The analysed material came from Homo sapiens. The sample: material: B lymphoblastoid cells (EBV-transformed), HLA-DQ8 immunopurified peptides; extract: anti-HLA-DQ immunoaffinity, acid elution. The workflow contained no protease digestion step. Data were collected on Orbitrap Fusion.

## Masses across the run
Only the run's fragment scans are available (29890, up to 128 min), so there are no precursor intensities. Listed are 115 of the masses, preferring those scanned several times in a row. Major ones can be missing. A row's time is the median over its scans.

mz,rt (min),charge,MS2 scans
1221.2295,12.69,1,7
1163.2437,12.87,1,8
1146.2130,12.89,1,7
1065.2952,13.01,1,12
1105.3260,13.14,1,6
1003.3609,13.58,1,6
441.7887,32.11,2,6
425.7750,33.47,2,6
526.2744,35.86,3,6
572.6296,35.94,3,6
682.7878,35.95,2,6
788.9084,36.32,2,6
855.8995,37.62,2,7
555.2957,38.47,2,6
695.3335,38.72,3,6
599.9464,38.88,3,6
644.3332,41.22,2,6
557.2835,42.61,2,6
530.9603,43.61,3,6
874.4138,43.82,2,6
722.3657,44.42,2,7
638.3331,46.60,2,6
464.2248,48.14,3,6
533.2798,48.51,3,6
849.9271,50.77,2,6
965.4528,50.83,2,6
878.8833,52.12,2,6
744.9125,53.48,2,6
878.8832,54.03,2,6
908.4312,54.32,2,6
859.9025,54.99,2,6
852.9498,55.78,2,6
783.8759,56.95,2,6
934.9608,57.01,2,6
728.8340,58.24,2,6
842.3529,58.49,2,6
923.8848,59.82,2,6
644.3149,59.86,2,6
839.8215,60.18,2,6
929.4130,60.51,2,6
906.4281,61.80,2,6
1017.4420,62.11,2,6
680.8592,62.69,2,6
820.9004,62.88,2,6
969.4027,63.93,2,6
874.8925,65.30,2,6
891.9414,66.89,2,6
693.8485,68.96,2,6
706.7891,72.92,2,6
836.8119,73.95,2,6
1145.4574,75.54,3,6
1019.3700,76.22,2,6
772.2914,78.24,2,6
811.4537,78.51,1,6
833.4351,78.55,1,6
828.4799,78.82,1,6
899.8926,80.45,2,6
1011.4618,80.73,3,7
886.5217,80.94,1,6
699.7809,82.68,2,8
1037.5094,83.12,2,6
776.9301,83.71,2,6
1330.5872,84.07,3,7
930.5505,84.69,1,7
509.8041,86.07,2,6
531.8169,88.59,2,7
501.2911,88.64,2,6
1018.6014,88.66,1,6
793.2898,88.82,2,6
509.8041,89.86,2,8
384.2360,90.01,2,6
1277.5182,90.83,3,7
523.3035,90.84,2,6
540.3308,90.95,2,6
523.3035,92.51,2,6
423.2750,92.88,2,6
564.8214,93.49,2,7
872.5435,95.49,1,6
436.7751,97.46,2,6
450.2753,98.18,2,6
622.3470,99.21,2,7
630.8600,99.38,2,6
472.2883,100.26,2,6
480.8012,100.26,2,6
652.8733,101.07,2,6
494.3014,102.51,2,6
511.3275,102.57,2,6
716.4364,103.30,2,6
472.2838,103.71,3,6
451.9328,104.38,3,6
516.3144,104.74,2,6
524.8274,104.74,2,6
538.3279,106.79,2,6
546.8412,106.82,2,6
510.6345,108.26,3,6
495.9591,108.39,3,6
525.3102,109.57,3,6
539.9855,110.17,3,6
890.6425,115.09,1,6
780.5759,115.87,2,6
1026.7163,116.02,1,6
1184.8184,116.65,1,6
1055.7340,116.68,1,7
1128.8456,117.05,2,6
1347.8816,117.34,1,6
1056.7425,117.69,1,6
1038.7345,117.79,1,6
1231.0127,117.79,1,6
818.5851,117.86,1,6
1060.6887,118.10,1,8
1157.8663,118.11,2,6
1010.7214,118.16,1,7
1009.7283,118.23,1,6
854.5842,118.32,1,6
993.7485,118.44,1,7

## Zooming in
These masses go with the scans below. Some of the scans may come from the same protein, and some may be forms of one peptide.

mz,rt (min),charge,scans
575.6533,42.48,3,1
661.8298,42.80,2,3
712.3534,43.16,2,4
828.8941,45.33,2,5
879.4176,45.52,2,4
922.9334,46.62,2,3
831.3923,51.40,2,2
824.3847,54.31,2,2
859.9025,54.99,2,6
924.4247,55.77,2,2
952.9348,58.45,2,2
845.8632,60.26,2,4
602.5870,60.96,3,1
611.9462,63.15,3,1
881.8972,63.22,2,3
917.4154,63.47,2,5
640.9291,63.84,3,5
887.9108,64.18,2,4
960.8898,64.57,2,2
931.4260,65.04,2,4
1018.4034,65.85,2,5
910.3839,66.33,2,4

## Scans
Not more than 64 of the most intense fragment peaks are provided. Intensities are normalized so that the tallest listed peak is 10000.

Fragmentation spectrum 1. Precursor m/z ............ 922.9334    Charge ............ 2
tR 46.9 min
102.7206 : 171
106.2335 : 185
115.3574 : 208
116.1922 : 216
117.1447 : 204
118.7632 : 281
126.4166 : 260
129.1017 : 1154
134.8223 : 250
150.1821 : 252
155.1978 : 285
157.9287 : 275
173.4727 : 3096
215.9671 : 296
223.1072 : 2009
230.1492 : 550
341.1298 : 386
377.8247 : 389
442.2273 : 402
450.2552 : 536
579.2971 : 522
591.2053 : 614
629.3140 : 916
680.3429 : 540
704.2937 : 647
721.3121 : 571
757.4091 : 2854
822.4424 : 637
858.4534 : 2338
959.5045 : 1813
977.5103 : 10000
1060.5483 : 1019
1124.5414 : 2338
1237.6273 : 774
ID: SYGNDALM(ox)PSLTETKTT - high
Protein: Amyloid-beta precursor protein (APP, P05067)
Fragment assignments:
  223.1072 a2
  230.1492 TK internal
  450.2552 y4
  579.2971 y5
  591.2053 b6-NH3
  629.3140 PSLTET internal
  680.3429 y6
  721.3121 b7
  959.5045 y9-H2O
  977.5103 y9
  1060.5483 y10-CH4SO
  1124.5414 y10
  1237.6273 y11

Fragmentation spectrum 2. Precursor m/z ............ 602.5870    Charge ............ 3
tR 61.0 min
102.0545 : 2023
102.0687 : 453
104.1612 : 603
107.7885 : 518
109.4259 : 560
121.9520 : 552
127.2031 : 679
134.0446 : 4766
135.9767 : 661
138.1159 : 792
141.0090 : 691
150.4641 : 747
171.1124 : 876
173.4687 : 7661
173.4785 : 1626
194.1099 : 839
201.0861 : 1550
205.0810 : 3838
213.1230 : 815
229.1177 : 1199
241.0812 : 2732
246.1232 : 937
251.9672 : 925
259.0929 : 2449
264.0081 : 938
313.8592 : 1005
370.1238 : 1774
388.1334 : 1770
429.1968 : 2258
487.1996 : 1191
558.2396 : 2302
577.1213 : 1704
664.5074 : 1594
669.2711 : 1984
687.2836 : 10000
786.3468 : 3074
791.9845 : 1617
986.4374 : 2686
ID: VAEEEEVAEVEEEEAD - very high
Protein: Amyloid-beta precursor protein (APP, P05067)
Fragment assignments:
  102.0545 imm(E)
  134.0446 y1
  171.1124 b2
  201.0861 AE internal
  205.0810 y2
  229.1177 EV internal
  241.0812 EE-H2O internal
  259.0929 EE internal
  370.1238 EEE-H2O internal
  388.1334 EEE internal
  429.1968 b4
  487.1996 EEEV internal
  558.2396 b5
  669.2711 b6-H2O
  687.2836 b6
  786.3468 b7
  986.4374 b9

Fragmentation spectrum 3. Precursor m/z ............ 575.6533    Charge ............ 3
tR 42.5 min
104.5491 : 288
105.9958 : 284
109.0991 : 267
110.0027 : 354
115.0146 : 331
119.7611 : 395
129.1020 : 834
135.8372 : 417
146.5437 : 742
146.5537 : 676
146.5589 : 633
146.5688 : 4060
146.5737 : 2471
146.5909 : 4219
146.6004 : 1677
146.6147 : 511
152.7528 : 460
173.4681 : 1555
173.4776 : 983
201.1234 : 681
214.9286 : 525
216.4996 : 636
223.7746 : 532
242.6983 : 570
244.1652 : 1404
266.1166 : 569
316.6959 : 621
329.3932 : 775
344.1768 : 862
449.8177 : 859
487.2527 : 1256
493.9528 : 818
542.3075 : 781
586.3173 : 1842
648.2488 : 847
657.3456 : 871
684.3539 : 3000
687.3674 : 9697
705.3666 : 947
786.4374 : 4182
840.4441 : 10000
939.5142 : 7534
ID: KPSEIEVGVVTVENPK - high
Protein: Proteasome subunit alpha type-6 (PSMA6, P60900)
Fragment assignments:
  129.1020 y1-H2O
  201.1234 VT internal
  244.1652 y2
  487.2527 y4
  586.3173 y5
  684.3539 b6
  687.3674 y6
  786.4374 y7
  840.4441 b8
  939.5142 b9

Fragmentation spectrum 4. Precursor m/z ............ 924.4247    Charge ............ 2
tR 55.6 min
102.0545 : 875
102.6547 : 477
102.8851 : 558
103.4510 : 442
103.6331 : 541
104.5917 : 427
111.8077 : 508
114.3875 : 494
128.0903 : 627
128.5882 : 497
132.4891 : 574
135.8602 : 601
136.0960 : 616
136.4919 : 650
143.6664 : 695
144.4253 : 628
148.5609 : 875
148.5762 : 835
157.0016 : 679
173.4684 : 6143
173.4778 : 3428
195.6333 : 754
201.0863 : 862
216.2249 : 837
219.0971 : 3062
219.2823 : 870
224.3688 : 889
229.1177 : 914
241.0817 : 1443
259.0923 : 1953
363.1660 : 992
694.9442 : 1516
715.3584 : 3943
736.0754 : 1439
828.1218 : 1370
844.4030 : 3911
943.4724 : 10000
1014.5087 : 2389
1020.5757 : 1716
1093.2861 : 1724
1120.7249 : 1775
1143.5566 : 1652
ID: GSEDKVVEVAEEEEVAE - high
Protein: Amyloid-beta precursor protein (APP, P05067)
Fragment assignments:
  102.0545 imm(E)
  201.0863 y2-H2O
  219.0971 y2
  715.3584 b7
  844.4030 b8
  943.4724 b9
  1014.5087 b10
  1143.5566 b11

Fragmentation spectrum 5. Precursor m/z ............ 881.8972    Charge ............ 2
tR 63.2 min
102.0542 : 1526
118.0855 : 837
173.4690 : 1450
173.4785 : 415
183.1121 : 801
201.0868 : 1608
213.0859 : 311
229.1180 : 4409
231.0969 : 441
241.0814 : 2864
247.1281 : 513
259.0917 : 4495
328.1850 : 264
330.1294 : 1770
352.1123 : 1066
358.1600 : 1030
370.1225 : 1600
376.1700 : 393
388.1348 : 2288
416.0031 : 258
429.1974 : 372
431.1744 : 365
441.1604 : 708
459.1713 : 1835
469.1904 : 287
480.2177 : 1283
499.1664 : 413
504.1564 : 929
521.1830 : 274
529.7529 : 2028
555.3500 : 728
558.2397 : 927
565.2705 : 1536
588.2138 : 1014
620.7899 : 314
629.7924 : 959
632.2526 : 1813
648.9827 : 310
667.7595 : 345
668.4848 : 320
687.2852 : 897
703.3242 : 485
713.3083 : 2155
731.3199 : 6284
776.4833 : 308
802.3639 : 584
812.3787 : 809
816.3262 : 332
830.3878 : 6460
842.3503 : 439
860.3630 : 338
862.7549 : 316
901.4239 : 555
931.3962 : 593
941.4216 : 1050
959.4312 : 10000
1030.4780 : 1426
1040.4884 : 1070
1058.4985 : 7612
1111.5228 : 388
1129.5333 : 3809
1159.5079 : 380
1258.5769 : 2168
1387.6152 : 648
ID: DGSEDKVVEVAEEEEV - very high
Protein: Amyloid-beta precursor protein (APP, P05067)
Fragment assignments:
  102.0542 imm(E)
  118.0855 y1
  201.0868 AE internal
  229.1180 y2-H2O
  231.0969 EE-CO internal
  241.0814 EE-H2O internal
  247.1281 y2
  259.0917 EE internal
  328.1850 VVE internal
  330.1294 AEE internal
  358.1600 y3-H2O
  370.1225 EEE-H2O internal
  376.1700 y3
  388.1348 EEE internal
  429.1974 EVAE internal
  459.1713 AEEE internal
  480.2177 b9²⁺
  504.1564 b5
  529.7529 b10²⁺
  565.2705 b11²⁺
  620.7899 b12-H2O²⁺
  629.7924 b12²⁺
  632.2526 b6
  687.2852 y6-H2O
  703.3242 a7
  713.3083 b7-H2O
  731.3199 b7
  812.3787 b8-H2O
  830.3878 b8
  941.4216 b9-H2O
  959.4312 b9
  1040.4884 b10-H2O
  1058.4985 b10
  1111.5228 b11-H2O
  1129.5333 b11
  1258.5769 b12
  1387.6152 b13

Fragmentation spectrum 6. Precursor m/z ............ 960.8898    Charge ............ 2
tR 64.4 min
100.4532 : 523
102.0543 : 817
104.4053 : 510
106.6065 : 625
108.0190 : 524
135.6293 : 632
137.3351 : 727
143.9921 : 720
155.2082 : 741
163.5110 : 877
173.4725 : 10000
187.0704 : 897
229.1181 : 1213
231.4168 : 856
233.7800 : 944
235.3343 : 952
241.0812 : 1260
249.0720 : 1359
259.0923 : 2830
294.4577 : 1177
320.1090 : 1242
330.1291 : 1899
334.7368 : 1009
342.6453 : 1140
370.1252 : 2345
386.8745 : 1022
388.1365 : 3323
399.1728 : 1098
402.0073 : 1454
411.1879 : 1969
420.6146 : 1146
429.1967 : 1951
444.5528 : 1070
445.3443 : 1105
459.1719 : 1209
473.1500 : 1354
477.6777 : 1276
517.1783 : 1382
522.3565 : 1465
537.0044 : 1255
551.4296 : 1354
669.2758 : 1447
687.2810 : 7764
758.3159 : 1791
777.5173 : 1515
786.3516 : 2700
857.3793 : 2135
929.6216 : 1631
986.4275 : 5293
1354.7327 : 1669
Against scan 2, this peptide measures about 115.03 Da heavier. The peaks in common include scan 2's b4, b6, b7 and b9. Moved by the same mass: that scan's y1 to 249.0720 (y2 here), y2 to 320.1090 (y3 here).
ID: VAEEEEVAEVEEEEADD - high
Protein: Amyloid-beta precursor protein (APP, P05067)
Fragment assignments:
  102.0543 imm(E)
  249.0720 y2
  320.1090 y3
  330.1291 AEE internal
  370.1252 EEE-H2O internal
  388.1365 EEE internal
  411.1879 b4-H2O
  429.1967 b4
  459.1719 AEEE internal
  517.1783 EEEE internal
  669.2758 b6-H2O
  687.2810 b6
  786.3516 b7
  857.3793 b8
  986.4275 b9

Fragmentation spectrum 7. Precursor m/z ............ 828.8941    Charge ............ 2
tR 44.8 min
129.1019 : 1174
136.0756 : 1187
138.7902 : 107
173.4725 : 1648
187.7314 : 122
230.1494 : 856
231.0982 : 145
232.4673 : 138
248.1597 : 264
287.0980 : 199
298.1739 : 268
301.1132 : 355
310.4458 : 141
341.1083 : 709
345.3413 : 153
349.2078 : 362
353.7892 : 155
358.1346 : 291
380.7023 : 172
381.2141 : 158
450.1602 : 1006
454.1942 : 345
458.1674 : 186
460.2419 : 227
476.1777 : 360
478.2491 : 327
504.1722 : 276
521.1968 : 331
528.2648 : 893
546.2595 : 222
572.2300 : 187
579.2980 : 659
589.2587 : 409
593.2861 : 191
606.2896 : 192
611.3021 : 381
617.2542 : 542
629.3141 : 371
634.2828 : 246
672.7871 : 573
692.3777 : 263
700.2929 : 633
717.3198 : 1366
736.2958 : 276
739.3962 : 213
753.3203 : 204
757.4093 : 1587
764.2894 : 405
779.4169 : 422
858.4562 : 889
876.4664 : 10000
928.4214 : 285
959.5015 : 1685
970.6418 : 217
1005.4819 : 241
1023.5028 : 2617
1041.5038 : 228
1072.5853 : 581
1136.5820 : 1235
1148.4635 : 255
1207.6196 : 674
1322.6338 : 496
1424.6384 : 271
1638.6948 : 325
ID: YGNDALM(ox)PSLTETKT - very high
Protein: Amyloid-beta precursor protein (APP, P05067)
Fragment assignments:
  136.0756 imm(Y)
  230.1494 y2-H2O
  231.0982 TE internal
  248.1597 y2
  287.0980 GND internal
  298.1739 PSL internal
  301.1132 NDA internal
  349.2078 y3
  358.1346 GNDA internal
  450.1602 b4
  460.2419 y4-H2O
  478.2491 y4
  504.1722 b5-NH3
  521.1968 b5
  528.2648 PSLTE internal
  579.2980 y5
  606.2896 a6
  617.2542 b6-NH3
  629.3141 PSLTET internal
  634.2828 b6
  692.3777 y6
  717.3198 b7-CH4SO
  764.2894 b7-NH3
  779.4169 y7
  858.4562 y8-H2O
  876.4664 y8
  959.5015 y9-CH4SO
  1005.4819 y9-H2O
  1023.5028 y9
  1072.5853 y10-CH4SO
  1136.5820 y10
  1207.6196 y11
  1322.6338 y12

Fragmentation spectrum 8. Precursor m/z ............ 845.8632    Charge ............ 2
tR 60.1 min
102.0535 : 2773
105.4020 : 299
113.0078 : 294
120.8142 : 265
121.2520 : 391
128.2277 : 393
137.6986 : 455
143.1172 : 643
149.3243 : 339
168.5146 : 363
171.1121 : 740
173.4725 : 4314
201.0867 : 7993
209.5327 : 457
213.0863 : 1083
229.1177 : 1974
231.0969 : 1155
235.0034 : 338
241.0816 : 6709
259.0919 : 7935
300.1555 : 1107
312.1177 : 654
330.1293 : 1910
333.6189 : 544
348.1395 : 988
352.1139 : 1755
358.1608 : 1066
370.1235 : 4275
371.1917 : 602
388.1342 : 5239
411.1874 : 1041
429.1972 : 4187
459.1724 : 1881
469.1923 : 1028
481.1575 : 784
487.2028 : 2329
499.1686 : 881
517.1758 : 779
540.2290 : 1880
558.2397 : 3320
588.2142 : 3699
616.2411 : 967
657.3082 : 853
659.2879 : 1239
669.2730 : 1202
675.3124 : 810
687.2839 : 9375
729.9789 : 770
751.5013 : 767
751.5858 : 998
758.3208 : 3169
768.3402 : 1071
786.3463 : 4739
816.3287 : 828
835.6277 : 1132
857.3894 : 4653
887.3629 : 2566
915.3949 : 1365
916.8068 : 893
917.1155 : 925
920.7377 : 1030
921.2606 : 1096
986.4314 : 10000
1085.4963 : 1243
Relative to scan 2, the neutral mass is about 115.03 Da lighter. The peaks in common include that scan's b2, b4, b5, b6, b7 and b9.
ID: VAEEEEVAEVEEEEA - very high
Protein: Amyloid-beta precursor protein (APP, P05067)
Fragment assignments:
  102.0535 imm(E)
  143.1172 a2
  171.1121 b2
  201.0867 y2-H2O
  229.1177 EV internal
  231.0969 EE-CO internal
  241.0816 EE-H2O internal
  259.0919 EE internal
  300.1555 b3
  330.1293 y3-H2O
  348.1395 y3
  358.1608 EEV internal
  370.1235 EEE-H2O internal
  388.1342 EEE internal
  411.1874 b4-H2O
  429.1972 b4
  459.1724 y4-H2O
  487.2028 EEEV internal
  517.1758 EEEE internal
  540.2290 b5-H2O
  558.2397 b5
  588.2142 y5-H2O
  659.2879 a6
  669.2730 b6-H2O
  687.2839 b6
  768.3402 b7-H2O
  786.3463 b7
  816.3287 y7-H2O
  857.3894 b8
  887.3629 y8-H2O
  986.4314 b9
  1085.4963 b10

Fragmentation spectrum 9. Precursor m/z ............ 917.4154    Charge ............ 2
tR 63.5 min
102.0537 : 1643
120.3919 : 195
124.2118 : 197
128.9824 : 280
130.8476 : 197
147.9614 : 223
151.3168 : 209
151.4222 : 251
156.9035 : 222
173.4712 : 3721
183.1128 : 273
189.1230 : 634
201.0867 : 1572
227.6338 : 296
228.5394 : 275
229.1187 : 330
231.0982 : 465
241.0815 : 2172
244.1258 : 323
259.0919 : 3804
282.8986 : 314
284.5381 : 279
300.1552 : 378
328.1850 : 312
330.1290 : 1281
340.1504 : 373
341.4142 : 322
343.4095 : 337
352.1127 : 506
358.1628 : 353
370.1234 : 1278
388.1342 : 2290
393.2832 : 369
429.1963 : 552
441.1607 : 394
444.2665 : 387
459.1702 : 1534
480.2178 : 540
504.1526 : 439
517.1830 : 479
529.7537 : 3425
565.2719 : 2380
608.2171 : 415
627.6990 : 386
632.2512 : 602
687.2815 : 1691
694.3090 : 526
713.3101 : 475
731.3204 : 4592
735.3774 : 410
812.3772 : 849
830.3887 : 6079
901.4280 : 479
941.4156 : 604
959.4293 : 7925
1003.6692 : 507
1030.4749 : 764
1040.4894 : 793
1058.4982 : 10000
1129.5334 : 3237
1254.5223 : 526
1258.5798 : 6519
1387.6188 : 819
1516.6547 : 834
Against scan 5, the neutral mass is about 71.04 Da heavier. Recurring here: that scan's b9, b9²⁺, b10, b10²⁺, b11, b11²⁺, b12 and b13. Shifted by that mass: that scan's y1 to 189.1230 (y2 here).
ID: DGSEDKVVEVAEEEEVA - very high
Protein: Amyloid-beta precursor protein (APP, P05067)
Fragment assignments:
  102.0537 imm(E)
  189.1230 y2
  201.0867 AE internal
  229.1187 VE internal
  231.0982 EE-CO internal
  241.0815 EE-H2O internal
  259.0919 EE internal
  300.1552 y3-H2O
  328.1850 VVE internal
  330.1290 AEE internal
  340.1504 EEV-H2O internal
  358.1628 EEV internal
  370.1234 EEE-H2O internal
  388.1342 EEE internal
  429.1963 y4-H2O
  459.1702 AEEE internal
  480.2178 b9²⁺
  504.1526 b5
  529.7537 b10²⁺
  565.2719 b11²⁺
  632.2512 b6
  687.2815 y6-H2O
  694.3090 b13²⁺
  713.3101 b7-H2O
  731.3204 b7
  812.3772 b8-H2O
  830.3887 b8
  941.4156 b9-H2O
  959.4293 b9
  1040.4894 b10-H2O
  1058.4982 b10
  1129.5334 b11
  1258.5798 b12
  1387.6188 b13
  1516.6547 b14

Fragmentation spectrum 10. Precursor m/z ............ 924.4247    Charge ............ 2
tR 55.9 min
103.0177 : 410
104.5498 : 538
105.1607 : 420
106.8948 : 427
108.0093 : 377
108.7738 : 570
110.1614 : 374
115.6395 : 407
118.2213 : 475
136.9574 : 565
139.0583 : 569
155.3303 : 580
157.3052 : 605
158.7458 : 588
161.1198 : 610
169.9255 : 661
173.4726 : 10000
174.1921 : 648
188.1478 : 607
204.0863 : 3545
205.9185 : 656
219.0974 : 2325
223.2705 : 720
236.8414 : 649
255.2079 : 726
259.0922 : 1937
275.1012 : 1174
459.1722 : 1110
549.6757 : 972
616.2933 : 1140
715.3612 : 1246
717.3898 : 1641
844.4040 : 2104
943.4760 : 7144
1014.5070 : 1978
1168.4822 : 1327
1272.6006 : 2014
Same precursor as scan 4 and at about the same time. Recurring here: scan 4's b7, b8, b9, b10 and y2.
ID: GSEDKVVEVAEEEEVAE - high
Protein: Amyloid-beta precursor protein (APP, P05067)
Fragment assignments:
  219.0974 y2
  459.1722 AEEE internal
  616.2933 b6
  715.3612 b7
  844.4040 b8
  943.4760 b9
  1014.5070 b10
  1272.6006 b12

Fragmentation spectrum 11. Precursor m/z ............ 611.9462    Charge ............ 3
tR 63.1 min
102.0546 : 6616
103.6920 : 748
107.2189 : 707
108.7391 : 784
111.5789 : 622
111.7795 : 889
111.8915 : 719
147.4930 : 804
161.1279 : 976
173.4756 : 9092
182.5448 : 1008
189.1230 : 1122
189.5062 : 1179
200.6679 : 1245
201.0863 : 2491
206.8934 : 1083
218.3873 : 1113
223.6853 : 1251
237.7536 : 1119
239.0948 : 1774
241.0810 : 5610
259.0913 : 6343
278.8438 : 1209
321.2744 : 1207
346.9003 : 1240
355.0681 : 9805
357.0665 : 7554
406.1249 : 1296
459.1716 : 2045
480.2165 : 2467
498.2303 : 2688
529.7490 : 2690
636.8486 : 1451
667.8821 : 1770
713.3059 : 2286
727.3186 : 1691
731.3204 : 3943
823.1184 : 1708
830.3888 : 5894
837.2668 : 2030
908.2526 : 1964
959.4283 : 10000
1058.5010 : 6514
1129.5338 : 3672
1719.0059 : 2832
The same neutral mass as scan 9, in a different charge state and at about the same time. Shared peaks include scan 9's b7, b8, b9, b9²⁺, b10, b10²⁺, b11 and y2.
ID: DGSEDKVVEVAEEEEVA - high
Protein: Amyloid-beta precursor protein (APP, P05067)
Fragment assignments:
  102.0546 imm(E)
  189.1230 y2
  459.1716 AEEE internal
  480.2165 b9²⁺
  529.7490 b10²⁺
  713.3059 b7-H2O
  731.3204 b7
  830.3888 b8
  959.4283 b9
  1058.5010 b10
  1129.5338 b11

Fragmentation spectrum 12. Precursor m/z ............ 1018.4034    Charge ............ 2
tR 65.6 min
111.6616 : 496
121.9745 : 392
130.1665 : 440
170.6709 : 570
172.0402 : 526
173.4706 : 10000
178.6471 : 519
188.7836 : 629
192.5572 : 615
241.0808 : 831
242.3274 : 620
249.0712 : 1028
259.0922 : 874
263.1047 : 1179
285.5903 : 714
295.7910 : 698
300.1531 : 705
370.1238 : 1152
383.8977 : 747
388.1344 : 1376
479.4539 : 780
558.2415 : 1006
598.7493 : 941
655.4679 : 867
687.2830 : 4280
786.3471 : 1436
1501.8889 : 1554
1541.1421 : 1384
Relative to scan 6, the neutral mass is about 115.03 Da heavier. The peaks in common include that scan's b6, b7 and y2.
ID: VAEEEEVAEVEEEEADDD - high
Protein: Amyloid-beta precursor protein (APP, P05067)
Fragment assignments:
  249.0712 y2
  300.1531 b3
  370.1238 EEE-H2O internal
  388.1344 EEE internal
  558.2415 b5
  687.2830 b6
  786.3471 b7

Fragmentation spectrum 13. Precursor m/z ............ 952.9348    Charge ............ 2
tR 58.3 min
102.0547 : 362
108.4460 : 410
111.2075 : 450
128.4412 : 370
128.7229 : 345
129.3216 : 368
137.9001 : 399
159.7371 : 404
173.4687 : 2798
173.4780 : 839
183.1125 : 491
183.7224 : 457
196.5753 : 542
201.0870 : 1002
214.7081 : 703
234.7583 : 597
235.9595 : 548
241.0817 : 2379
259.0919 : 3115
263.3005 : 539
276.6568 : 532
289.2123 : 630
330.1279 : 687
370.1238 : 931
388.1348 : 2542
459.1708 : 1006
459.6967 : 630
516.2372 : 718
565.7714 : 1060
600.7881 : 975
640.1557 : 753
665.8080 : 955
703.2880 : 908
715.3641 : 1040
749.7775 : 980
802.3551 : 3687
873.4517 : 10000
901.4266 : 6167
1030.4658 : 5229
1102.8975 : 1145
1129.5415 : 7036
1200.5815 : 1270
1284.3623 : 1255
Compared with scan 11, this peptide measures about 71.04 Da heavier. Shifted by that mass: that scan's b7 to 802.3551 (b8 here), b8 to 901.4266 (b9 here), b9 to 1030.4658 (b10 here), b10 to 1129.5415 (b11 here), b11 to 1200.5815 (b12 here).
ID: ADGSEDKVVEVAEEEEVA - high
Protein: Amyloid-beta precursor protein (APP, P05067)
Fragment assignments:
  102.0547 imm(E)
  330.1279 AEE internal
  370.1238 EEE-H2O internal
  388.1348 EEE internal
  459.1708 AEEE internal
  600.7881 b12²⁺
  703.2880 b7
  802.3551 b8
  901.4266 b9
  1030.4658 b10
  1129.5415 b11
  1200.5815 b12

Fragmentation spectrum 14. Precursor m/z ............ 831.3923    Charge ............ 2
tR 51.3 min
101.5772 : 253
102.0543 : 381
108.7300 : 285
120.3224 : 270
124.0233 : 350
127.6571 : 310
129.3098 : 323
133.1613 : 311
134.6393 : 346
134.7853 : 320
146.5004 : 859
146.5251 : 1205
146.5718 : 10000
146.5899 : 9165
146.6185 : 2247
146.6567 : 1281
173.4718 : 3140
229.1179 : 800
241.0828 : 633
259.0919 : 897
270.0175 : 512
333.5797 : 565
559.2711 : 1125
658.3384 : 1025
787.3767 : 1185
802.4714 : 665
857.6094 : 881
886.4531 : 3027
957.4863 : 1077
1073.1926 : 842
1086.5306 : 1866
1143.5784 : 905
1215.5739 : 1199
Against scan 9, the neutral mass is about 172.05 Da lighter. Shifted by that mass: that scan's b7 to 559.2711 (b5 here), b8 to 658.3384 (b6 here), b9 to 787.3767 (b7 here), b10 to 886.4531 (b8 here), b11 to 957.4863 (b9 here).
ID: SEDKVVEVAEEEEVA - very high
Protein: Amyloid-beta precursor protein (APP, P05067)
Fragment assignments:
  102.0543 imm(E)
  559.2711 b5
  658.3384 b6
  787.3767 b7
  886.4531 b8
  957.4863 b9
  1086.5306 b10
  1215.5739 b11

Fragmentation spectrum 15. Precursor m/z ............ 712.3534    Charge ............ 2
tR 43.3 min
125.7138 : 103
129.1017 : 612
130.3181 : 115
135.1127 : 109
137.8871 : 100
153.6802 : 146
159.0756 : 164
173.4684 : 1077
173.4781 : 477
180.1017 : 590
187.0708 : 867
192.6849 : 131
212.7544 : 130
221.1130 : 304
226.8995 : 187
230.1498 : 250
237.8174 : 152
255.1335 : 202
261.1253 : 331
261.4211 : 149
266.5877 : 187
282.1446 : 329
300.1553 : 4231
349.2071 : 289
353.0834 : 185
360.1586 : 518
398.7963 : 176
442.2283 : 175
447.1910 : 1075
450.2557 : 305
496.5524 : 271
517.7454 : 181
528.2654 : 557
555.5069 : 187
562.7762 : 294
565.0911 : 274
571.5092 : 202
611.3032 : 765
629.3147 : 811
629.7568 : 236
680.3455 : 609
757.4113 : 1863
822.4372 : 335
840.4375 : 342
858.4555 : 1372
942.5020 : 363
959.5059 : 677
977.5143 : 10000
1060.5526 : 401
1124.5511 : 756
Against scan 1, the neutral mass is about 421.16 Da lighter. The peaks in common include scan 1's y4, y6, y9 and y10. Moved by the same mass: scan 1's b7 to 300.1553 (b3 here).
ID: DALM(ox)PSLTETKTT - very high
Protein: Amyloid-beta precursor protein (APP, P05067)
Fragment assignments:
  159.0756 a2
  187.0708 b2
  221.1130 y2
  230.1498 TK internal
  261.1253 LM(ox) internal
  282.1446 b3-H2O
  300.1553 b3
  349.2071 y3
  447.1910 b4
  450.2557 y4
  528.2654 PSLTE internal
  562.7762 y10²⁺
  629.3147 PSLTET internal
  680.3455 y6
  959.5059 y9-H2O
  977.5143 y9
  1060.5526 y10-CH4SO
  1124.5511 y10

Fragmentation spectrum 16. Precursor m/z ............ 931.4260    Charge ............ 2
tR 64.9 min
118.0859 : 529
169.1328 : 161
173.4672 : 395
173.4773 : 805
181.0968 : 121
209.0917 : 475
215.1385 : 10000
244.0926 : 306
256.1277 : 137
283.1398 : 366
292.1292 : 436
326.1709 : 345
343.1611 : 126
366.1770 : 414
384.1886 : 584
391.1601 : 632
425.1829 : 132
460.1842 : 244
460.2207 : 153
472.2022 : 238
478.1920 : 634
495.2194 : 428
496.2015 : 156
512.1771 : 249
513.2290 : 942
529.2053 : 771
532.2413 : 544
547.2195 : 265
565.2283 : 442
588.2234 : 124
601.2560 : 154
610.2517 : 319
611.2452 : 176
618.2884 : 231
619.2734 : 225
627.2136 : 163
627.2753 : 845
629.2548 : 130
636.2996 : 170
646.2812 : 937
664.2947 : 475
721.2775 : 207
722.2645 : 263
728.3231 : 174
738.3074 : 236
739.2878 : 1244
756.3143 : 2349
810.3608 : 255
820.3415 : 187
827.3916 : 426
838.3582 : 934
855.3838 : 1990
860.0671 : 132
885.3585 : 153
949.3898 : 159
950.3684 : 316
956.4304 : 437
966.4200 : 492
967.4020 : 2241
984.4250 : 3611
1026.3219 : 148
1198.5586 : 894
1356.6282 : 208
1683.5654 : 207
ID: SFGADSVPANTENEVEPV - high
Protein: Amyloid-beta precursor protein (APP, P05067)
Fragment assignments:
  118.0859 y1
  215.1385 y2
  244.0926 GAD internal
  283.1398 PAN internal
  292.1292 b3
  326.1709 y3-H2O
  343.1611 NEV internal
  384.1886 PANT internal
  391.1601 FGAD internal
  460.1842 b5-H2O
  472.2022 ENEV internal
  478.1920 b5
  513.2290 PANTE internal
  547.2195 b6-H2O
  565.2283 b6
  627.2753 PANTEN internal
  636.2996 a7
  646.2812 b7-H2O
  664.2947 b7
  1198.5586 y11

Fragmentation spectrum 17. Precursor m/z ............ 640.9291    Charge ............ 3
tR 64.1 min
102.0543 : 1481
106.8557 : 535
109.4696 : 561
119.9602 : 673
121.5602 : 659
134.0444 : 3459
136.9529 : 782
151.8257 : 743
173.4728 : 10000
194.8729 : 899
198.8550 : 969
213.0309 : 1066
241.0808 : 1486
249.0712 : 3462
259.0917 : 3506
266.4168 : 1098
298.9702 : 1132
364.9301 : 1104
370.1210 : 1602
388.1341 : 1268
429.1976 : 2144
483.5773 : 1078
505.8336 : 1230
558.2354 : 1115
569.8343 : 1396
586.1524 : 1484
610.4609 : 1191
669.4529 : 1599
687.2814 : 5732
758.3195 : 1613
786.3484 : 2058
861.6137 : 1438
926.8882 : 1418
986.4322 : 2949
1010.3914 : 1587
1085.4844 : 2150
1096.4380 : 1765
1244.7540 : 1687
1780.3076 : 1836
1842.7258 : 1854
Same neutral mass as scan 6, in a different charge state and at about the same time. Shared peaks include that scan's b4, b6, b7, b9 and y2.
ID: VAEEEEVAEVEEEEADD - very high
Protein: Amyloid-beta precursor protein (APP, P05067)
Fragment assignments:
  102.0543 imm(E)
  134.0444 y1
  249.0712 y2
  370.1210 EEE-H2O internal
  388.1341 EEE internal
  429.1976 b4
  558.2354 b5
  687.2814 b6
  786.3484 b7
  986.4322 b9

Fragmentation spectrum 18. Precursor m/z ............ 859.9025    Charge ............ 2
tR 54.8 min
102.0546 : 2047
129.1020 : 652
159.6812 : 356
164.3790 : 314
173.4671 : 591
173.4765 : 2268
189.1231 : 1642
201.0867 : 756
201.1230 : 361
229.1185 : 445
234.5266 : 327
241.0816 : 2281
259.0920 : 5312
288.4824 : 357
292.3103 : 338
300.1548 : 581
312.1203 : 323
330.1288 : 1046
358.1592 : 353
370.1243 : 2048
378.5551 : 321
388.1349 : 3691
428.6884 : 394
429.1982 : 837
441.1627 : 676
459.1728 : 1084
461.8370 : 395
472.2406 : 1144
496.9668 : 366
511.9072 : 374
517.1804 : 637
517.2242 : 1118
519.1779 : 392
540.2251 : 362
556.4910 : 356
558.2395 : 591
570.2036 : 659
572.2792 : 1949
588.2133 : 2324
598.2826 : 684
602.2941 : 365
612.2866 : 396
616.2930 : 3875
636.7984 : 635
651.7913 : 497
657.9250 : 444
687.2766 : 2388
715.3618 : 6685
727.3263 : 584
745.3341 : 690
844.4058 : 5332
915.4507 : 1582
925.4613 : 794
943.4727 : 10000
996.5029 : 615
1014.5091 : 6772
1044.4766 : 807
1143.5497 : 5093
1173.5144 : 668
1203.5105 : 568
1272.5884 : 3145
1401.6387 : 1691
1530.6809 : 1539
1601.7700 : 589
Relative to scan 14, the neutral mass is about 57.02 Da heavier. Moved by the same mass: scan 14's b5 to 616.2930 (b6 here), b6 to 715.3618 (b7 here), b7 to 844.4058 (b8 here), b8 to 943.4727 (b9 here), b9 to 1014.5091 (b10 here).
ID: GSEDKVVEVAEEEEVA - very high
Protein: Amyloid-beta precursor protein (APP, P05067)
Fragment assignments:
  102.0546 imm(E)
  189.1231 y2
  201.0867 AE internal
  201.1230 VE-CO internal
  229.1185 VE internal
  241.0816 EE-H2O internal
  259.0920 EE internal
  300.1548 y3-H2O
  312.1203 AEE-H2O internal
  330.1288 AEE internal
  358.1592 EEV internal
  370.1243 EEE-H2O internal
  388.1349 EEE internal
  429.1982 y4-H2O
  459.1728 AEEE internal
  472.2406 b9²⁺
  517.1804 EEEE internal
  517.2242 b5
  558.2395 y5-H2O
  572.2792 b11²⁺
  598.2826 b6-H2O
  616.2930 b6
  636.7984 b12²⁺
  687.2766 y6-H2O
  715.3618 b7
  844.4058 b8
  925.4613 b9-H2O
  943.4727 b9
  996.5029 b10-H2O
  1014.5091 b10
  1143.5497 b11
  1272.5884 b12
  1401.6387 b13
  1530.6809 b14

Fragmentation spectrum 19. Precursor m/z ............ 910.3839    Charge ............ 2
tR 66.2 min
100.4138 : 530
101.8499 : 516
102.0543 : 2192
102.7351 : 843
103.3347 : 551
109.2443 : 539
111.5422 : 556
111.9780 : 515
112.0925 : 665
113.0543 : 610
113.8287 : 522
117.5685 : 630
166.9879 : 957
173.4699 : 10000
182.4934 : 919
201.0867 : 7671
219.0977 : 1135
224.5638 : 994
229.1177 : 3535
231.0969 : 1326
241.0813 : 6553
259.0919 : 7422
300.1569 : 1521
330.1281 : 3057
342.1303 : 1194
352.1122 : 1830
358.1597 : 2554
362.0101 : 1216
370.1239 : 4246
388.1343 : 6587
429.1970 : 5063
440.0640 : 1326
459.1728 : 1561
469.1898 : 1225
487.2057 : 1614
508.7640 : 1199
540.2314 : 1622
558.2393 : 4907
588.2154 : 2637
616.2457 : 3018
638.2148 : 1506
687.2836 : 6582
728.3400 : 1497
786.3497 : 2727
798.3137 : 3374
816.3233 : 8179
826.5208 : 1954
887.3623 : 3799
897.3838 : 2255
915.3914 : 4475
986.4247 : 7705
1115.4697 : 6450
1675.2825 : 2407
Relative to scan 8, the neutral mass is about 129.04 Da heavier. Moved by the same mass: that scan's b2 to 300.1569 (b3 here), b3 to 429.1970 (b4 here), b4 to 558.2393 (b5 here), b5 to 687.2836 (b6 here), b6 to 816.3233 (b7 here).
ID: EVAEEEEVAEVEEEEA - very high
Protein: Amyloid-beta precursor protein (APP, P05067)
Fragment assignments:
  102.0543 a1
  201.0867 y2-H2O
  219.0977 y2
  229.1177 b2
  231.0969 EE-CO internal
  241.0813 EE-H2O internal
  259.0919 EE internal
  300.1569 b3
  330.1281 y3-H2O
  358.1597 EEV internal
  370.1239 EEE-H2O internal
  388.1343 EEE internal
  429.1970 b4
  459.1728 y4-H2O
  487.2057 EEEV internal
  540.2314 b5-H2O
  558.2393 b5
  588.2154 y5-H2O
  687.2836 b6
  798.3137 b7-H2O
  816.3233 b7
  887.3623 y8-H2O
  897.3838 b8-H2O
  915.3914 b8
  986.4247 b9
  1115.4697 b10

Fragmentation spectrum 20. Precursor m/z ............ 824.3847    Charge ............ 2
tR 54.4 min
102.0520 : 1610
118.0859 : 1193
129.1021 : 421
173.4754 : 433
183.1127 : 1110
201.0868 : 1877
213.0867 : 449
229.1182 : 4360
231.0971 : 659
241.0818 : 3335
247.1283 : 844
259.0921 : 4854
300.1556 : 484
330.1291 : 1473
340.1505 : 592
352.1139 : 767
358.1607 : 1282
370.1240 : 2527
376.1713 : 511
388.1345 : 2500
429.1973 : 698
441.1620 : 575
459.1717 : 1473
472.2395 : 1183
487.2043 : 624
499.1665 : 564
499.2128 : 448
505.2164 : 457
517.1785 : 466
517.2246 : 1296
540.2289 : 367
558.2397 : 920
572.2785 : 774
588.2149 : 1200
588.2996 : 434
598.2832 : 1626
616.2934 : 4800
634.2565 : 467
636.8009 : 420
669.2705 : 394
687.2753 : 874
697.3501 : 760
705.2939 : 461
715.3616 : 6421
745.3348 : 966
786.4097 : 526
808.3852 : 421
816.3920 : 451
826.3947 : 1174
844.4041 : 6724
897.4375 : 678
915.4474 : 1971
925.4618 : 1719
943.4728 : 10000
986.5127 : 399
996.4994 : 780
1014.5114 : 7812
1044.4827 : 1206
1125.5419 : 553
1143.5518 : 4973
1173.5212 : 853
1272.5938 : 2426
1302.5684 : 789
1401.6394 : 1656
Compared with scan 18, this peptide measures about 71.04 Da lighter. The peaks in common include scan 18's b9, b9²⁺, b10, b11, b11²⁺, b12, b12²⁺ and b13. Moved by the same mass: scan 18's y2 to 118.0859 (y1 here).
ID: GSEDKVVEVAEEEEV - very high
Protein: Amyloid-beta precursor protein (APP, P05067)
Fragment assignments:
  118.0859 y1
  201.0868 AE internal
  229.1182 y2-H2O
  231.0971 EE-CO internal
  241.0818 EE-H2O internal
  247.1283 y2
  259.0921 EE internal
  300.1556 EVA internal
  330.1291 AEE internal
  358.1607 y3-H2O
  370.1240 EEE-H2O internal
  376.1713 y3
  388.1345 EEE internal
  429.1973 EVAE internal
  459.1717 AEEE internal
  472.2395 b9²⁺
  487.2043 y4-H2O
  499.2128 b5-H2O
  505.2164 y4
  517.1785 EEEE internal
  517.2246 b5
  572.2785 b11²⁺
  588.2996 a6
  598.2832 b6-H2O
  616.2934 b6
  634.2565 y5
  636.8009 b12²⁺
  697.3501 b7-H2O
  705.2939 y6
  715.3616 b7
  826.3947 b8-H2O
  844.4041 b8
  925.4618 b9-H2O
  943.4728 b9
  986.5127 a10
  996.4994 b10-H2O
  1014.5114 b10
  1125.5419 b11-H2O
  1143.5518 b11
  1272.5938 b12
  1401.6394 b13

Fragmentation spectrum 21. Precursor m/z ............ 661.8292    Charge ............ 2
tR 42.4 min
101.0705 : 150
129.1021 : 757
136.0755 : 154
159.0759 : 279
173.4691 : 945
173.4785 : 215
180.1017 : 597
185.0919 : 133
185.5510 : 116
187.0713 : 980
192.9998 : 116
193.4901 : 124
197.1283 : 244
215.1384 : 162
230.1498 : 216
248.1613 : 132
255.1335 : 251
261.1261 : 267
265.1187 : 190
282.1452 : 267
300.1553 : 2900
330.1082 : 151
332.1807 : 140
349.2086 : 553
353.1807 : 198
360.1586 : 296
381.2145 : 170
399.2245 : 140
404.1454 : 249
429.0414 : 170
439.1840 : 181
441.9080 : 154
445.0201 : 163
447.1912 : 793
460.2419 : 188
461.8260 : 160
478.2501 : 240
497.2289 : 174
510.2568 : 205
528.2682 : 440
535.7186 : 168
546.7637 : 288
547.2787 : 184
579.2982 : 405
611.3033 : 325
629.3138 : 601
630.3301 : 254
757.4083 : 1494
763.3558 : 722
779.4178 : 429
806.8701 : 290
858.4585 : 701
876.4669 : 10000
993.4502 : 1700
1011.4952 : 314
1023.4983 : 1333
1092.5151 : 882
Against scan 15, the neutral mass is about 101.05 Da lighter. Shared peaks include that scan's b2, b3 and b4. Shifted by that mass: that scan's y3 to 248.1613 (y2 here), y4 to 349.2086 (y3 here), y6 to 579.2982 (y5 here), y9 to 876.4669 (y8 here), y10 to 1023.4983 (y9 here).
ID: DALM(ox)PSLTETKT - very high
Protein: Amyloid-beta precursor protein (APP, P05067)
Fragment assignments:
  159.0759 a2
  185.0919 PS internal
  187.0713 b2
  197.1283 LT-H2O internal
  215.1384 LT internal
  230.1498 y2-H2O
  248.1613 y2
  261.1261 LM(ox) internal
  282.1452 b3-H2O
  300.1553 b3
  332.1807 y3-NH3
  349.2086 y3
  399.2245 PSLT internal
  447.1912 b4
  460.2419 y4-H2O
  478.2501 y4
  528.2682 PSLTE internal
  579.2982 y5
  629.3138 PSLTET internal
  779.4178 y7
  858.4585 y8-H2O
  876.4669 y8
  1011.4952 b10-CH4SO
  1023.4983 y9

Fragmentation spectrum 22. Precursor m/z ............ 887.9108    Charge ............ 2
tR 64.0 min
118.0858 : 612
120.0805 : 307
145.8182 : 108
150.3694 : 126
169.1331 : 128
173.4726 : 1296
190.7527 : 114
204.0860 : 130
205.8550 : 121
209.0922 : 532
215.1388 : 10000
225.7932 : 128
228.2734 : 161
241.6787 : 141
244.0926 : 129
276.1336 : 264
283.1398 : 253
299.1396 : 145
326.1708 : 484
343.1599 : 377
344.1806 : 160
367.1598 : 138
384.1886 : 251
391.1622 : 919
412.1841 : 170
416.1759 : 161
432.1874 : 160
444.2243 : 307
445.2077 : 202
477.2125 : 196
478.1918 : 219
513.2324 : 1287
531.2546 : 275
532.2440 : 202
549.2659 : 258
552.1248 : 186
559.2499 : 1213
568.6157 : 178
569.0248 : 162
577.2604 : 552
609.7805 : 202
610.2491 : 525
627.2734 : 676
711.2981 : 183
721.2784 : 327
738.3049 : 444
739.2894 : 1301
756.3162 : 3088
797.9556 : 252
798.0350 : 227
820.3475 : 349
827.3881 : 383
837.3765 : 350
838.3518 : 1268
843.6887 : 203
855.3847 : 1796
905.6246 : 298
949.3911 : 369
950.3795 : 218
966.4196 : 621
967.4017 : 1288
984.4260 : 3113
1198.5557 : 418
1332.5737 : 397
Against scan 16, this peptide measures about 87.03 Da lighter. Recurring here: scan 16's y1, y2 and y11. Shifted by that mass: scan 16's b5 to 391.1622 (b4 here), b6 to 478.1918 (b5 here), b7 to 577.2604 (b6 here).
ID: FGADSVPANTENEVEPV - very high
Protein: Amyloid-beta precursor protein (APP, P05067)
Fragment assignments:
  118.0858 y1
  120.0805 imm(F)
  215.1388 y2
  244.0926 GAD internal
  276.1336 b3
  283.1398 PAN internal
  326.1708 y3-H2O
  343.1599 NEV internal
  344.1806 y3
  384.1886 PANT internal
  391.1622 b4
  416.1759 ANTE internal
  478.1918 b5
  513.2324 PANTE internal
  549.2659 a6
  559.2499 b6-H2O
  577.2604 b6
  627.2734 PANTEN internal
  1198.5557 y11
  1332.5737 b13

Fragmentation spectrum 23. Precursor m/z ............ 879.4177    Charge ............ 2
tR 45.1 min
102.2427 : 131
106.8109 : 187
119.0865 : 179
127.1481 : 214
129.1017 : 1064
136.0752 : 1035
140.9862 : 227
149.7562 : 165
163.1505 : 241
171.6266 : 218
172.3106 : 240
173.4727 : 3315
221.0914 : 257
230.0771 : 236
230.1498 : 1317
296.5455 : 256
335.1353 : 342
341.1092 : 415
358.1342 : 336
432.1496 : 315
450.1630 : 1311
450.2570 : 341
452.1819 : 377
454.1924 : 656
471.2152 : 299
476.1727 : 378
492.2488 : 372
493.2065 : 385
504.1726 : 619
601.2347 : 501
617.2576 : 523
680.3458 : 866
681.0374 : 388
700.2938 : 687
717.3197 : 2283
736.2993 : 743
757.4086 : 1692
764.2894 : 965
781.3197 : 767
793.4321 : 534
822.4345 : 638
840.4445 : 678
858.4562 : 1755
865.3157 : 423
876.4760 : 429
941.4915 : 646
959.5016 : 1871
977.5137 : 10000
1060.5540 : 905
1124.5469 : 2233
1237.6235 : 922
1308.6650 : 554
Compared with scan 1, this peptide measures about 87.03 Da lighter. Recurring here: that scan's y4, y6, y9, y10 and y11.
ID: YGNDALM(ox)PSLTETKTT - very high
Protein: Amyloid-beta precursor protein (APP, P05067)
Fragment assignments:
  136.0752 imm(Y)
  221.0914 b2
  230.0771 ND internal
  230.1498 TK internal
  335.1353 b3
  358.1342 GNDA internal
  432.1496 b4-H2O
  450.1630 b4
  450.2570 y4
  504.1726 b5-NH3
  617.2576 b6-NH3
  680.3458 y6
  717.3197 b7-CH4SO
  764.2894 b7-NH3
  781.3197 b7
  793.4321 y7
  959.5016 y9-H2O
  977.5137 y9
  1060.5540 y10-CH4SO
  1124.5469 y10
  1237.6235 y11
  1308.6650 y12

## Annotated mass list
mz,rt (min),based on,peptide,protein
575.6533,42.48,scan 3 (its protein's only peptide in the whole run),KPSEIEVGVVTVENPK,PSMA6 (rests on one peptide)
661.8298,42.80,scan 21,DALM(ox)PSLTETKT,APP
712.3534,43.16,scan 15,DALM(ox)PSLTETKTT,APP
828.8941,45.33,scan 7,YGNDALM(ox)PSLTETKT,APP
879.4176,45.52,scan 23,YGNDALM(ox)PSLTETKTT,APP
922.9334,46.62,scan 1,SYGNDALM(ox)PSLTETKTT,APP
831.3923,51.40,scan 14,SEDKVVEVAEEEEVA,APP
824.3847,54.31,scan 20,GSEDKVVEVAEEEEV,APP
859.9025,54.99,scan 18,GSEDKVVEVAEEEEVA,APP
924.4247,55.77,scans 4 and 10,GSEDKVVEVAEEEEVAE,APP
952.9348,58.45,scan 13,ADGSEDKVVEVAEEEEVA,APP
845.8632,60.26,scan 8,VAEEEEVAEVEEEEA,APP
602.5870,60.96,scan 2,VAEEEEVAEVEEEEAD,APP
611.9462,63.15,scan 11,DGSEDKVVEVAEEEEVA,APP
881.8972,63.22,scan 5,DGSEDKVVEVAEEEEV,APP
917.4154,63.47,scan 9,DGSEDKVVEVAEEEEVA,APP
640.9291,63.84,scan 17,VAEEEEVAEVEEEEADD,APP
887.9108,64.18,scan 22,FGADSVPANTENEVEPV,APP
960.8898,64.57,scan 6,VAEEEEVAEVEEEEADD,APP
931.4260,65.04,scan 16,SFGADSVPANTENEVEPV,APP
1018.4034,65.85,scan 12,VAEEEEVAEVEEEEADDD,APP
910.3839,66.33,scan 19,EVAEEEEVAEVEEEEA,APP

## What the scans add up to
- Scans 1, 2, 4, 5, 6, 7, 8, 9, 10, 11, 12, 13, 14, 15, 16, 17, 18, 19, 20, 21, 22 and 23: 19 peptides of Amyloid-beta precursor protein (APP, P05067). These scans cover residues 218-245, 587-603 and 623-640 of its 770 residues.